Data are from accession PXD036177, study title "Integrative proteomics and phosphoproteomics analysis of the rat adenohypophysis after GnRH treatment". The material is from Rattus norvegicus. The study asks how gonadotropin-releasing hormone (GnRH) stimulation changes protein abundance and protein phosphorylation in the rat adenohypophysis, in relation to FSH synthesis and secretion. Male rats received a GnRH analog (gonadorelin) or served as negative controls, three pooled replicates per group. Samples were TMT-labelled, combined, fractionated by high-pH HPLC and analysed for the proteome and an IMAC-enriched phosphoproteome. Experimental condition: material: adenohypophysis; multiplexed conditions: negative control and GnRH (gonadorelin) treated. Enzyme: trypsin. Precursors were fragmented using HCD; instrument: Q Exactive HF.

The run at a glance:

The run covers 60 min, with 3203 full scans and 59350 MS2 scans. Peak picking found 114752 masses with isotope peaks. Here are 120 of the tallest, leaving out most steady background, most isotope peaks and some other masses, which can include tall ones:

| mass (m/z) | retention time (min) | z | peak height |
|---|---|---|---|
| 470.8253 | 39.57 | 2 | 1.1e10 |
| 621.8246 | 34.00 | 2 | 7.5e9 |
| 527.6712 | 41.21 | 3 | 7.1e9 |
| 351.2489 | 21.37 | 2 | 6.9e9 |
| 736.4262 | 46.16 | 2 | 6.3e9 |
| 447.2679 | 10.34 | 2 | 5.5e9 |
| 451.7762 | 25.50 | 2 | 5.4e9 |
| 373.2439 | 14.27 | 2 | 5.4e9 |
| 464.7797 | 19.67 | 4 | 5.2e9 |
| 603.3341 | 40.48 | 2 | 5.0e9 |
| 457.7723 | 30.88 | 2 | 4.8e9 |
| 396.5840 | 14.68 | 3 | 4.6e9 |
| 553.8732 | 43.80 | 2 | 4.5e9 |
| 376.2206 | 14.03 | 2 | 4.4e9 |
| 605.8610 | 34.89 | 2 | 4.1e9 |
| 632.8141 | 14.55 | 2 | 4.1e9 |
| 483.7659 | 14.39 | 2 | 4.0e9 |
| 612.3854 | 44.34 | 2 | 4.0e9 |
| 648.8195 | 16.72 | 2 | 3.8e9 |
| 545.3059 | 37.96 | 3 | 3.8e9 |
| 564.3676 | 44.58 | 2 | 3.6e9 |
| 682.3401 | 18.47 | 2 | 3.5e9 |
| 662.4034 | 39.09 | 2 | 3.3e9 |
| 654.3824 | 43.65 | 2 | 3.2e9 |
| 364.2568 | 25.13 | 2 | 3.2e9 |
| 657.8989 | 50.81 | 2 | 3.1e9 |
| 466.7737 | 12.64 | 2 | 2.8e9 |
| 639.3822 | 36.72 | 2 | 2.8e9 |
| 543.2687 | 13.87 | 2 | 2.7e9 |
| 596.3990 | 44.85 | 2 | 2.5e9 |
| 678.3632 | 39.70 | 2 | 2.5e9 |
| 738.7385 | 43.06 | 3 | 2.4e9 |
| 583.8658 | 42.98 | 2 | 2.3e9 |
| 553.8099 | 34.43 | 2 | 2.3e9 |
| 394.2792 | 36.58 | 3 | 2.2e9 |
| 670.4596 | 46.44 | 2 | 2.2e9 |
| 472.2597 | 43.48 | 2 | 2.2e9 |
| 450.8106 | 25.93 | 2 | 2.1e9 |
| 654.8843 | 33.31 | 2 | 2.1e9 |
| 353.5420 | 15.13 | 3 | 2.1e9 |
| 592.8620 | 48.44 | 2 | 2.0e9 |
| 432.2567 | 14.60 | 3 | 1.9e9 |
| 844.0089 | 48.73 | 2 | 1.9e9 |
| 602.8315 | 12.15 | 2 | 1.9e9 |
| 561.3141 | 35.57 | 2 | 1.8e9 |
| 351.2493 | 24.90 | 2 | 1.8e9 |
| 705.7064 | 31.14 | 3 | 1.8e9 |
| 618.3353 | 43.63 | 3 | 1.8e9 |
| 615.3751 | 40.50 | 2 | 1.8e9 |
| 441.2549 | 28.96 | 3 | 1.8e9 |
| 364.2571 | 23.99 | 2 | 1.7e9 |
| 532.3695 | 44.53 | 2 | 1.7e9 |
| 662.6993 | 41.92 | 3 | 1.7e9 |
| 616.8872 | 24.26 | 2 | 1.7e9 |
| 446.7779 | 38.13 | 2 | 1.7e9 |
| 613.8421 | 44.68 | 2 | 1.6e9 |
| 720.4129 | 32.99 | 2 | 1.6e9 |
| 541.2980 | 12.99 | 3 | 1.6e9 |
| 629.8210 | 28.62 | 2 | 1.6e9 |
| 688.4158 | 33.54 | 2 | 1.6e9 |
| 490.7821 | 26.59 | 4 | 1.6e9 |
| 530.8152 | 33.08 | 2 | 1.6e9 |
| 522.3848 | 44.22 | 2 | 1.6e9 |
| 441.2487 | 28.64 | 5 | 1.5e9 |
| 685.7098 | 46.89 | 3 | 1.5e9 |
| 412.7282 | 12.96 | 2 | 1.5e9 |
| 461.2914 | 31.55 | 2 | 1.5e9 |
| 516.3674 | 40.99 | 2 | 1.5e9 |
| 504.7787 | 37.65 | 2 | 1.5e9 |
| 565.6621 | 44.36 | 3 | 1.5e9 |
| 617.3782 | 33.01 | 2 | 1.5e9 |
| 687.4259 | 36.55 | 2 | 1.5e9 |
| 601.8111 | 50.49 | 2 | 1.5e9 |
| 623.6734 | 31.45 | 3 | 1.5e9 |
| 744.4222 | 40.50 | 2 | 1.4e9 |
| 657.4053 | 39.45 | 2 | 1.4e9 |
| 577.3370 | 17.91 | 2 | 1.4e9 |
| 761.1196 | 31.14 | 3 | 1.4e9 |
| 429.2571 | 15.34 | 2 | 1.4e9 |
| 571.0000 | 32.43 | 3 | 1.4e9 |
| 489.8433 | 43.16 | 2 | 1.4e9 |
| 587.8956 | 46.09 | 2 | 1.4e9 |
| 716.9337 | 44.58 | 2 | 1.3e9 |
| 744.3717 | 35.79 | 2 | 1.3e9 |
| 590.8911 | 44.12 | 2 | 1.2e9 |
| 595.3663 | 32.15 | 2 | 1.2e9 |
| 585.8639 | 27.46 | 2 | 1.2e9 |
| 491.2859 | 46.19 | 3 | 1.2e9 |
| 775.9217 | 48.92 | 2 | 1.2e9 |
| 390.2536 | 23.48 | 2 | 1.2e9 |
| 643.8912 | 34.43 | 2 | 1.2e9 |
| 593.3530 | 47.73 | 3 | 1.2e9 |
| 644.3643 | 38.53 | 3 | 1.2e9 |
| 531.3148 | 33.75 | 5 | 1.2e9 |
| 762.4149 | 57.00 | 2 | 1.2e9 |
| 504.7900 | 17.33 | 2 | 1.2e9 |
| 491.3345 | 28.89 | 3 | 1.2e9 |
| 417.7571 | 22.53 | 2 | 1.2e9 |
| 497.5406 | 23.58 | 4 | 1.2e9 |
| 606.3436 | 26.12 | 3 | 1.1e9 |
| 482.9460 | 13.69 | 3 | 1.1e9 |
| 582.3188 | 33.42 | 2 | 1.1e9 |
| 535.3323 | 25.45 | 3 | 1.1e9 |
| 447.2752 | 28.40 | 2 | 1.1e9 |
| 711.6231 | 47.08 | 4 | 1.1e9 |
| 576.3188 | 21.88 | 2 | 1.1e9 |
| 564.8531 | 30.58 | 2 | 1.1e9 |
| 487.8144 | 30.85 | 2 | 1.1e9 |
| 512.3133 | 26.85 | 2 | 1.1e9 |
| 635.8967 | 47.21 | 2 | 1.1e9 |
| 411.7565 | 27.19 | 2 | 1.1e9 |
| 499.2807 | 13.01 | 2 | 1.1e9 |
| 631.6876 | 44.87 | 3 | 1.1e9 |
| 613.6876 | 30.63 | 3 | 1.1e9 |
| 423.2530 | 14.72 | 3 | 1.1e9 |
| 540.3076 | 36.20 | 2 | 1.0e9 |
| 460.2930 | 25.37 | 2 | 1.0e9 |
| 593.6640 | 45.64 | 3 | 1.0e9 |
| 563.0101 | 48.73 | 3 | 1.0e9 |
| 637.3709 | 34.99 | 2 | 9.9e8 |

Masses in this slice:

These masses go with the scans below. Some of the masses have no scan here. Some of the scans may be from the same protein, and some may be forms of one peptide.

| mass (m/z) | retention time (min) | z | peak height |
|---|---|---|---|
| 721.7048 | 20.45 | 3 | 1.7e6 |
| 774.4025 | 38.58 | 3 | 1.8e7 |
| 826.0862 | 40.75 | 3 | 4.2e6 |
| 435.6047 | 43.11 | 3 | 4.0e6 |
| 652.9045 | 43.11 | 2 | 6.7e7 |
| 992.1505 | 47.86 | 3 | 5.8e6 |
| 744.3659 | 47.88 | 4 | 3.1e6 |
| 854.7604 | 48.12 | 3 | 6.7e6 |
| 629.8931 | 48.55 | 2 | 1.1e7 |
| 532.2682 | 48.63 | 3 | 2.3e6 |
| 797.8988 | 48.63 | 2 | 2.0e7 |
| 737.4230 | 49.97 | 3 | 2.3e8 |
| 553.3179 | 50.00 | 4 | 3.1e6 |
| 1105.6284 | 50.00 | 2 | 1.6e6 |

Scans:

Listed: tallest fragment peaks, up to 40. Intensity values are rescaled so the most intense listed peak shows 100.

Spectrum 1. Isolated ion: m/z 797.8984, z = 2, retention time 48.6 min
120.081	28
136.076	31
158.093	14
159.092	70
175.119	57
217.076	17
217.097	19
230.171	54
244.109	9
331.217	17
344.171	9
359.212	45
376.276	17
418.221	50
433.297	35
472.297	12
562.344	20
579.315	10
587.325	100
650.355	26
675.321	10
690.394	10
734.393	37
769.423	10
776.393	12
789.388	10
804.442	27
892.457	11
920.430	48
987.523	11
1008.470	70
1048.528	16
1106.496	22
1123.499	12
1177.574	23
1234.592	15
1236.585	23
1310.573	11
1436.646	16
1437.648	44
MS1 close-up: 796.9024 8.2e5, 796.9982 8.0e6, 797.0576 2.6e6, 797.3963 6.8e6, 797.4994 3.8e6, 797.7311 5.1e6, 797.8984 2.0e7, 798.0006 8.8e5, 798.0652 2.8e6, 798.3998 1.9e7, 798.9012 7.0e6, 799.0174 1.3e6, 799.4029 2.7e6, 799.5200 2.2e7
Matches:
#1 (tmt)-ELDFWQEGWR [0.99]
Fragment annotation:
120.081	28	imm. F
136.076	31	n/a
158.093	14	y1-NH3+
159.092	70	imm. W
175.119	57	y1+
217.076	17	n/a
217.097	19	n/a
230.171	54	tag ion
244.109	9	int(GW)
331.217	17	a1+
344.171	9	y2-NH3+
359.212	45	b1+
376.276	17	n/a
418.221	50	y3+
433.297	35	n/a
472.297	12	b2+
562.344	20	n/a
579.315	10	n/a
587.325	100	b3+
650.355	26	n/a
675.321	10	y5+
690.394	10	n/a
734.393	37	b4+
769.423	10	n/a
776.393	12	n/a
789.388	10	p-NH3++
804.442	27	n/a
892.457	11	n/a
920.430	48	n/a
987.523	11	n/a
1008.470	70	y7+
1048.528	16	b6+
1106.496	22	n/a
1123.499	12	y8+
1177.574	23	b7+
1234.592	15	b8+
1236.585	23	y9+
1310.573	11	n/a
1436.646	16	n/a
1437.648	44	n/a

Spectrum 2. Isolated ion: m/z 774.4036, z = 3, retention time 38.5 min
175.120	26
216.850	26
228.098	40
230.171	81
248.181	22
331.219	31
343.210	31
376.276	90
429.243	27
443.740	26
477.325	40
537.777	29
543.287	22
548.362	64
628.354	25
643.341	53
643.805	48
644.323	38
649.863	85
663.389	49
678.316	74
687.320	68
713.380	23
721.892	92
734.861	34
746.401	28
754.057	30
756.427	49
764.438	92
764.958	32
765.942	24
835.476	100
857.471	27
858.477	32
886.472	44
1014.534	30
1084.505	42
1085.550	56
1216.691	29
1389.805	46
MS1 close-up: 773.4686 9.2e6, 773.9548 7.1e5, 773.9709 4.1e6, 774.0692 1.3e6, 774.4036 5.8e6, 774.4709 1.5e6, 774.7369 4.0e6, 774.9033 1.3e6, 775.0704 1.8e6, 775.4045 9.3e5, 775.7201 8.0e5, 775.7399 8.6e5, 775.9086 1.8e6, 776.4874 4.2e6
Matches:
#1 (tmt)-EFHITC(cam)GPDSLATDATK(tmt) [0.99]
Fragment annotation:
175.120	26	n/a
216.850	26	n/a
228.098	40	n/a
230.171	81	tag ion
248.181	22	n/a
331.219	31	a1+
343.210	31	n/a
376.276	90	y1+
429.243	27	b5++
443.740	26	n/a
477.325	40	y2+
537.777	29	n/a
543.287	22	n/a
548.362	64	y3+
628.354	25	n/a
643.341	53	b3+
643.805	48	b9++
644.323	38	n/a
649.863	85	n/a
663.389	49	y4+
678.316	74	b10-H2O++
687.320	68	b10++
713.380	23	n/a
721.892	92	n/a
734.861	34	b11-H2O++
746.401	28	n/a
754.057	30	n/a
756.427	49	b4+
764.438	92	y5+
764.958	32	n/a
765.942	24	n/a
835.476	100	y6+
857.471	27	b5+
858.477	32	n/a
886.472	44	n/a
1014.534	30	n/a
1084.505	42	n/a
1085.550	56	n/a
1216.691	29	n/a
1389.805	46	n/a

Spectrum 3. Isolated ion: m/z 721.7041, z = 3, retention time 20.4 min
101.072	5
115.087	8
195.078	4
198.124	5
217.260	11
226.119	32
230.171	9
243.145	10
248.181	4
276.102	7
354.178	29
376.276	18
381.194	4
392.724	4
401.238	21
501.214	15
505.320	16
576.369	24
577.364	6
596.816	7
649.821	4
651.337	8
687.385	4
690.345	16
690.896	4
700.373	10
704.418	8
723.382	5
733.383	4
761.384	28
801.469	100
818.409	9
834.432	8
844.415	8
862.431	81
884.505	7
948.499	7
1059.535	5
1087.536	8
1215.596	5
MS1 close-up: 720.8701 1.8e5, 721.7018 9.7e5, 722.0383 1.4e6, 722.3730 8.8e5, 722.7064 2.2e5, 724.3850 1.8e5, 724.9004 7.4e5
Matches:
#1 (tmt)-C(cam)SVNATPQQM(ox)PQAEK(tmt) [0.99]
Fragment annotation:
101.072	5	imm. Q
115.087	8	n/a
195.078	4	n/a
198.124	5	int(PQ-CO)
217.260	11	n/a
226.119	32	int(PQ)
230.171	9	tag ion
243.145	10	n/a
248.181	4	n/a
276.102	7	int(QM(ox))
354.178	29	int(PQQ)
376.276	18	y1+
381.194	4	n/a
392.724	4	y5-NH3++
401.238	21	y5++
501.214	15	int(PQQM(ox))
505.320	16	y2+
576.369	24	n/a
577.364	6	n/a
596.816	7	n/a
649.821	4	n/a
651.337	8	y9++
687.385	4	y4-NH3+
690.345	16	b4+
690.896	4	n/a
700.373	10	p-CH4SO+++
704.418	8	y4+
723.382	5	n/a
733.383	4	a5+
761.384	28	b5+
801.469	100	y5+
818.409	9	n/a
834.432	8	a6+
844.415	8	b6-H2O+
862.431	81	b6+
884.505	7	y6-CH4SO+
948.499	7	y6+
1059.535	5	y7-NH3+
1087.536	8	b8+
1215.596	5	b9+

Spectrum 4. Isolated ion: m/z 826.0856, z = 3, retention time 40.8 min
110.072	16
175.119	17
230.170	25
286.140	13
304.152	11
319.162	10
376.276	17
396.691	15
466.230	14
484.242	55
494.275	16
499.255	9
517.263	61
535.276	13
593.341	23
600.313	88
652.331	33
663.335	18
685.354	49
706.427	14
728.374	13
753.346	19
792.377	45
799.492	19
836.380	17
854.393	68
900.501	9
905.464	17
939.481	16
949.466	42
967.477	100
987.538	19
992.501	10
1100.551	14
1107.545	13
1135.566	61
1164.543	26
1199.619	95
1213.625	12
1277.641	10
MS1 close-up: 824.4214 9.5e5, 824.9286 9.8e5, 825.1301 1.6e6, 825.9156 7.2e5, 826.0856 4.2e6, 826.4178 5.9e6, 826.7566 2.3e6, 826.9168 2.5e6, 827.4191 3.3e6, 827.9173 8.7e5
Matches:
#1 (tmt)-M(ox)SAQELSN(deam)GIPDSGHLYAALR [0.98]
Fragment annotation:
110.072	16	imm. H
175.119	17	y1+
230.170	25	tag ion
286.140	13	int(N(deam)GI)
304.152	11	n/a
319.162	10	n/a
376.276	17	n/a
396.691	15	n/a
466.230	14	n/a
484.242	55	n/a
494.275	16	y9++
499.255	9	n/a
517.263	61	b3-H2O+
535.276	13	b3+
593.341	23	y5+
600.313	88	y11++
652.331	33	n/a
663.335	18	b4+
685.354	49	n/a
706.427	14	y6+
728.374	13	n/a
753.346	19	n/a
792.377	45	b5+
799.492	19	n/a
836.380	17	n/a
854.393	68	n/a
900.501	9	y8+
905.464	17	b6+
939.481	16	n/a
949.466	42	n/a
967.477	100	n/a
987.538	19	y9+
992.501	10	b7+
1100.551	14	b9-CH4SO+
1107.545	13	n/a
1135.566	61	n/a
1164.543	26	b9+
1199.619	95	y11+
1213.625	12	b10-CH4SO+
1277.641	10	n/a

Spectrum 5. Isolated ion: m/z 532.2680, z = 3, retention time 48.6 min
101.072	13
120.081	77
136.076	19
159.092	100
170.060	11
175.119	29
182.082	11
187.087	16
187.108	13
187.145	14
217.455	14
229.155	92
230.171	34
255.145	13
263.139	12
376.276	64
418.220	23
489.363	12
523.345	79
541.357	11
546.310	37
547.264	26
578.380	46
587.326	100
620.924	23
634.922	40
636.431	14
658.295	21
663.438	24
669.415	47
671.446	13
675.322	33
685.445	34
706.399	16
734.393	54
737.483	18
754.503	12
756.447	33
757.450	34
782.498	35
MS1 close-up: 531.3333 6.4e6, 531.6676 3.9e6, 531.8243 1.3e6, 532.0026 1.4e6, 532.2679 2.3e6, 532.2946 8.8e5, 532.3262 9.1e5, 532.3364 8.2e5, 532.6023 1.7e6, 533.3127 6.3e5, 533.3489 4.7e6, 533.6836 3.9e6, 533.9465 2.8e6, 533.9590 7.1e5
The same neutral mass as scan 1, in a different charge state and at about the same time. The peaks in common include that scan's b3+, b4+, y1+, y3+ and y5+.
Matches:
#1 (tmt)-ELDFWQEGWR [0.99]
Fragment annotation:
101.072	13	imm. Q
120.081	77	imm. F
136.076	19	n/a
159.092	100	imm. W
170.060	11	n/a
175.119	29	y1+
182.082	11	n/a
187.087	16	n/a
187.108	13	n/a
187.145	14	n/a
217.455	14	n/a
229.155	92	n/a
230.171	34	tag ion
255.145	13	n/a
263.139	12	n/a
376.276	64	n/a
418.220	23	y3+
489.363	12	n/a
523.345	79	n/a
541.357	11	n/a
546.310	37	n/a
547.264	26	y4+
578.380	46	n/a
587.326	100	b3+
620.924	23	n/a
634.922	40	n/a
636.431	14	n/a
658.295	21	y5-NH3+
663.438	24	n/a
669.415	47	n/a
671.446	13	n/a
675.322	33	y5+
685.445	34	n/a
706.399	16	a4+
734.393	54	b4+
737.483	18	n/a
754.503	12	n/a
756.447	33	n/a
757.450	34	n/a
782.498	35	n/a

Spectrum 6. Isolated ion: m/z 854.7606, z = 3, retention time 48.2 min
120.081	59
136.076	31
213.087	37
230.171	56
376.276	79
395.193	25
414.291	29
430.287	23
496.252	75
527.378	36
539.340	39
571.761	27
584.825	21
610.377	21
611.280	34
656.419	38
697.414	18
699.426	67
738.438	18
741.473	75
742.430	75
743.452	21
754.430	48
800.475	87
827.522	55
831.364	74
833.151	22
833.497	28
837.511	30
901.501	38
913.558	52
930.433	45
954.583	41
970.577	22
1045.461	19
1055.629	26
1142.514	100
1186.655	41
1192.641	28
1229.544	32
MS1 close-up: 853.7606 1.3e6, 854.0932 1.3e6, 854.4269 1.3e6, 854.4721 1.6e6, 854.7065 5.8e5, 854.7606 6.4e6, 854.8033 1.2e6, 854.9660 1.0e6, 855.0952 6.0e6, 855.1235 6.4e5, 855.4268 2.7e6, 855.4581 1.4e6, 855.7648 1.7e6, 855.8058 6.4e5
Matches:
#1 (tmt)-ALIESGLGTDFSPDVGYN(deam)GYTR [0.99]
Fragment annotation:
120.081	59	imm. F
136.076	31	imm. Y
213.087	37	int(PD)
230.171	56	tag ion
376.276	79	n/a
395.193	25	n/a
414.291	29	b2+
430.287	23	n/a
496.252	75	y4+
527.378	36	b3+
539.340	39	n/a
571.761	27	y10++
584.825	21	n/a
610.377	21	n/a
611.280	34	y5+
656.419	38	b4+
697.414	18	n/a
699.426	67	n/a
738.438	18	n/a
741.473	75	n/a
742.430	75	n/a
743.452	21	b5+
754.430	48	n/a
800.475	87	b6+
827.522	55	n/a
831.364	74	y7+
833.151	22	n/a
833.497	28	n/a
837.511	30	n/a
901.501	38	n/a
913.558	52	b7+
930.433	45	y8+
954.583	41	n/a
970.577	22	b8+
1045.461	19	y9+
1055.629	26	n/a
1142.514	100	y10+
1186.655	41	b10+
1192.641	28	n/a
1229.544	32	y11+

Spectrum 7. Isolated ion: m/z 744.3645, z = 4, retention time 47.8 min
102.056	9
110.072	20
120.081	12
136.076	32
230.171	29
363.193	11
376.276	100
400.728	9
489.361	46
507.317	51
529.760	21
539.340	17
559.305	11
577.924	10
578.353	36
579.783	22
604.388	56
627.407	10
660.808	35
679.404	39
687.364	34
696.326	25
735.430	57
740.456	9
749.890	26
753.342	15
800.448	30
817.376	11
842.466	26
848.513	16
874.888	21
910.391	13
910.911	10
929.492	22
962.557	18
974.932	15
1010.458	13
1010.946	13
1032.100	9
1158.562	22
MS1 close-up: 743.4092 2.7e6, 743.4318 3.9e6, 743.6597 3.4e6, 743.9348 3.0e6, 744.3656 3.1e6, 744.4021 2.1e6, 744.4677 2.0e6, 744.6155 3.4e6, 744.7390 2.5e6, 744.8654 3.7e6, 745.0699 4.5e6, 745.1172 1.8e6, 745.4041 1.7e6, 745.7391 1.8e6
Matches:
#1 (tmt)-GSVHDFADFDANQDAEALYTAMK(tmt) [0.99]
Fragment annotation:
102.056	9	imm. E
110.072	20	imm. H
120.081	12	imm. F
136.076	32	imm. Y
230.171	29	tag ion
363.193	11	b5++
376.276	100	y1+
400.728	9	n/a
489.361	46	n/a
507.317	51	y2+
529.760	21	b8++
539.340	17	n/a
559.305	11	n/a
577.924	10	n/a
578.353	36	y3+
579.783	22	n/a
604.388	56	n/a
627.407	10	n/a
660.808	35	b10++
679.404	39	y4+
687.364	34	n/a
696.326	25	b11++
735.430	57	n/a
740.456	9	n/a
749.890	26	n/a
753.342	15	b12++
800.448	30	n/a
817.376	11	b13++
842.466	26	y5+
848.513	16	n/a
874.888	21	b14++
910.391	13	n/a
910.911	10	n/a
929.492	22	n/a
962.557	18	n/a
974.932	15	b16++
1010.458	13	b17++
1010.946	13	n/a
1032.100	9	n/a
1158.562	22	n/a
Apparently also in the isolation window: (tmt)-SNQQLENDLNLMDIK(tmt)/3 at m/z 745.07, with 489.361 y2+ | 559.305 b3+ | 604.388 y3+ | 687.364 b4+ | 735.430 y4+ | 800.448 b5+ | 848.513 y5+ | 929.492 b6+ | 962.557 y6+ | 1158.562 b8+

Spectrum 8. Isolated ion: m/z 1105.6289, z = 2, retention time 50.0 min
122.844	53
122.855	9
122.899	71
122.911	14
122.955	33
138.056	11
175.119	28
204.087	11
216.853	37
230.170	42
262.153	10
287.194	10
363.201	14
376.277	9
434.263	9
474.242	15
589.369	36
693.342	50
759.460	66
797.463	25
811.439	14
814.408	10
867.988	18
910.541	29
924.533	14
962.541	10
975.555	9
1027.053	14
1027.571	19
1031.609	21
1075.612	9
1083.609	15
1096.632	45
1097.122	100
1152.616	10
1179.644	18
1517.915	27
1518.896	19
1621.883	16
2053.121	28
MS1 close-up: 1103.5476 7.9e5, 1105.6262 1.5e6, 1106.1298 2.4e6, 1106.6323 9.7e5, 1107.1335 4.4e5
Matches:
#1 (tmt)-GFGSDK(tmt)ESILELITSR [0.99]
Fragment annotation:
122.844	53	n/a
122.855	9	n/a
122.899	71	n/a
122.911	14	n/a
122.955	33	n/a
138.056	11	n/a
175.119	28	y1+
204.087	11	n/a
216.853	37	n/a
230.170	42	tag ion
262.153	10	y2+
287.194	10	b1+
363.201	14	y3+
376.277	9	n/a
434.263	9	b2+
474.242	15	n/a
589.369	36	y5+
693.342	50	b5+
759.460	66	y11++
797.463	25	n/a
811.439	14	b11++
814.408	10	n/a
867.988	18	b12++
910.541	29	n/a
924.533	14	b13++
962.541	10	y15++
975.555	9	n/a
1027.053	14	n/a
1027.571	19	n/a
1031.609	21	y9+
1075.612	9	n/a
1083.609	15	n/a
1096.632	45	p-H2O++
1097.122	100	p-NH3++
1152.616	10	n/a
1179.644	18	b7+
1517.915	27	y11+
1518.896	19	n/a
1621.883	16	b11+
2053.121	28	n/a

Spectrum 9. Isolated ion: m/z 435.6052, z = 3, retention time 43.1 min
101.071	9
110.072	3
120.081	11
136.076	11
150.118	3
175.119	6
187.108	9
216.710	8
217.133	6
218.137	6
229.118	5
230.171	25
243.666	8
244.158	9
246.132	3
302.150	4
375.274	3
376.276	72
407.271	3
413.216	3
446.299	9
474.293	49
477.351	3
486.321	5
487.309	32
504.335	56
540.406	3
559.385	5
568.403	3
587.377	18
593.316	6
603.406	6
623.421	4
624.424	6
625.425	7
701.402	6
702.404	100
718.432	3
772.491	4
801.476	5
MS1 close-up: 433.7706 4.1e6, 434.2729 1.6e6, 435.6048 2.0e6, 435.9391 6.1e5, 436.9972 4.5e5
Matches:
#1 (tmt)-PFLDVQK(tmt) [0.99]
Fragment annotation:
101.071	9	imm. Q
110.072	3	n/a
120.081	11	imm. F
136.076	11	n/a
150.118	3	n/a
175.119	6	n/a
187.108	9	n/a
216.710	8	n/a
217.133	6	n/a
218.137	6	n/a
229.118	5	int(LD)
230.171	25	tag ion
243.666	8	n/a
244.158	9	y2-NH3++
246.132	3	n/a
302.150	4	n/a
375.274	3	n/a
376.276	72	y1+
407.271	3	n/a
413.216	3	n/a
446.299	9	a2+
474.293	49	b2+
477.351	3	n/a
486.321	5	n/a
487.309	32	y2-NH3+
504.335	56	y2+
540.406	3	n/a
559.385	5	a3+
568.403	3	n/a
587.377	18	b3+
593.316	6	n/a
603.406	6	y3+
623.421	4	n/a
624.424	6	n/a
625.425	7	n/a
701.402	6	y4-NH3+
702.404	100	b4+
718.432	3	y4+
772.491	4	n/a
801.476	5	b5+

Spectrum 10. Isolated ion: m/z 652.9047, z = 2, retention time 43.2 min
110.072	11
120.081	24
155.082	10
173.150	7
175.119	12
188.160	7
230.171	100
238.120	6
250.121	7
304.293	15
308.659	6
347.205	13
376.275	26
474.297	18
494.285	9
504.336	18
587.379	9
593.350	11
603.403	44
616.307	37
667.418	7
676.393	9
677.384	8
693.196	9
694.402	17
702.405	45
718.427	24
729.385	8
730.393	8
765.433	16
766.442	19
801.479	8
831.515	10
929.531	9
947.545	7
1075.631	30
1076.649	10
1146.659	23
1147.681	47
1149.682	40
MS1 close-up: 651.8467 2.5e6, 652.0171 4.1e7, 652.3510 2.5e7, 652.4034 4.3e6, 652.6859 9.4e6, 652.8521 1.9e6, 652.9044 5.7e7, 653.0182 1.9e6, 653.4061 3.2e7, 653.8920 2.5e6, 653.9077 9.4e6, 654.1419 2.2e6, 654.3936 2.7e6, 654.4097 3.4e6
The same neutral mass as scan 9, at another charge and at about the same time. Recurring here: that scan's b2+, b3+, b4+, b5+, y1+, y2+, y3+ and y4+.
Matches:
#1 (tmt)-PFLDVQK(tmt) [0.99]
Fragment annotation:
110.072	11	n/a
120.081	24	imm. F
155.082	10	n/a
173.150	7	n/a
175.119	12	n/a
188.160	7	n/a
230.171	100	tag ion
238.120	6	n/a
250.121	7	n/a
304.293	15	n/a
308.659	6	n/a
347.205	13	n/a
376.275	26	y1+
474.297	18	b2+
494.285	9	n/a
504.336	18	y2+
587.379	9	b3+
593.350	11	n/a
603.403	44	y3+
616.307	37	n/a
667.418	7	n/a
676.393	9	n/a
677.384	8	n/a
693.196	9	n/a
694.402	17	n/a
702.405	45	b4+
718.427	24	y4+
729.385	8	n/a
730.393	8	n/a
765.433	16	n/a
766.442	19	n/a
801.479	8	b5+
831.515	10	y5+
929.531	9	b6+
947.545	7	n/a
1075.631	30	n/a
1076.649	10	n/a
1146.659	23	n/a
1147.681	47	n/a
1149.682	40	n/a
Apparently also in the isolation window: (tmt)-TYVTAPGTGFLPGDTAR/3 at m/z 651.68, with 175.119 y1+ | 347.205 y3+ | 494.285 b2+ | 593.350 b3+ | 616.307 y6+ | 694.402 b4+ | 765.433 b5+

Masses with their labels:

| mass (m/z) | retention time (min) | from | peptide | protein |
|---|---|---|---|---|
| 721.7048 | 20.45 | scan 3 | (tmt)-C(cam)SVNATPQQM(ox)PQAEK(tmt) | Pitrm1 |
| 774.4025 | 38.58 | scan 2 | (tmt)-EFHITC(cam)GPDSLATDATK(tmt) | Pitrm1 |
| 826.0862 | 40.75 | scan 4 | (tmt)-M(ox)SAQELSN(deam)GIPDSGHLYAALR | Pitrm1 |
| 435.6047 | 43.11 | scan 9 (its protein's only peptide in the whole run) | (tmt)-PFLDVQK(tmt) | NADH dehydrogenase [ubiquinone] iron-sulfur protein 5 (A6IS32) (rests on one peptide) |
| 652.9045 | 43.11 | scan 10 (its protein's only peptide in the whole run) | (tmt)-PFLDVQK(tmt) | NADH dehydrogenase [ubiquinone] iron-sulfur protein 5 (A6IS32) (rests on one peptide) |
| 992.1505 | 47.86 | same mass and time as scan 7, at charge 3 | (tmt)-GSVHDFADFDANQDAEALYTAMK(tmt) | Anxa6 |
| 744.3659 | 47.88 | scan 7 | (tmt)-GSVHDFADFDANQDAEALYTAMK(tmt) | Anxa6 |
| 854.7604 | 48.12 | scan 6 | (tmt)-ALIESGLGTDFSPDVGYN(deam)GYTR | Pitrm1 |
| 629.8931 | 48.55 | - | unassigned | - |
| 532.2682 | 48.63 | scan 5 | (tmt)-ELDFWQEGWR | Pitrm1 |
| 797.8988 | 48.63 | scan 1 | (tmt)-ELDFWQEGWR | Pitrm1 |
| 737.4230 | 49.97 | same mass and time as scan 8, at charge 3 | (tmt)-GFGSDK(tmt)ESILELITSR | Anxa6 |
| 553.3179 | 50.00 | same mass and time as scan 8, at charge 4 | (tmt)-GFGSDK(tmt)ESILELITSR | Anxa6 |
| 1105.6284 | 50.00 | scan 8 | (tmt)-GFGSDK(tmt)ESILELITSR | Anxa6 |

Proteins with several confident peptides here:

- Scans 1, 2, 3, 4, 5 and 6: 5 peptides of Presequence protease, mitochondrial (Pitrm1, A0A0G2K6D5). These scans cover residues 173-182, 307-323, 363-384, 704-724 and 779-793 of its 1035 residues.
- Scans 7 and 8: 2 peptides of Annexin A6 (Anxa6, P48037). These scans cover residues 12-50 of its 673 residues.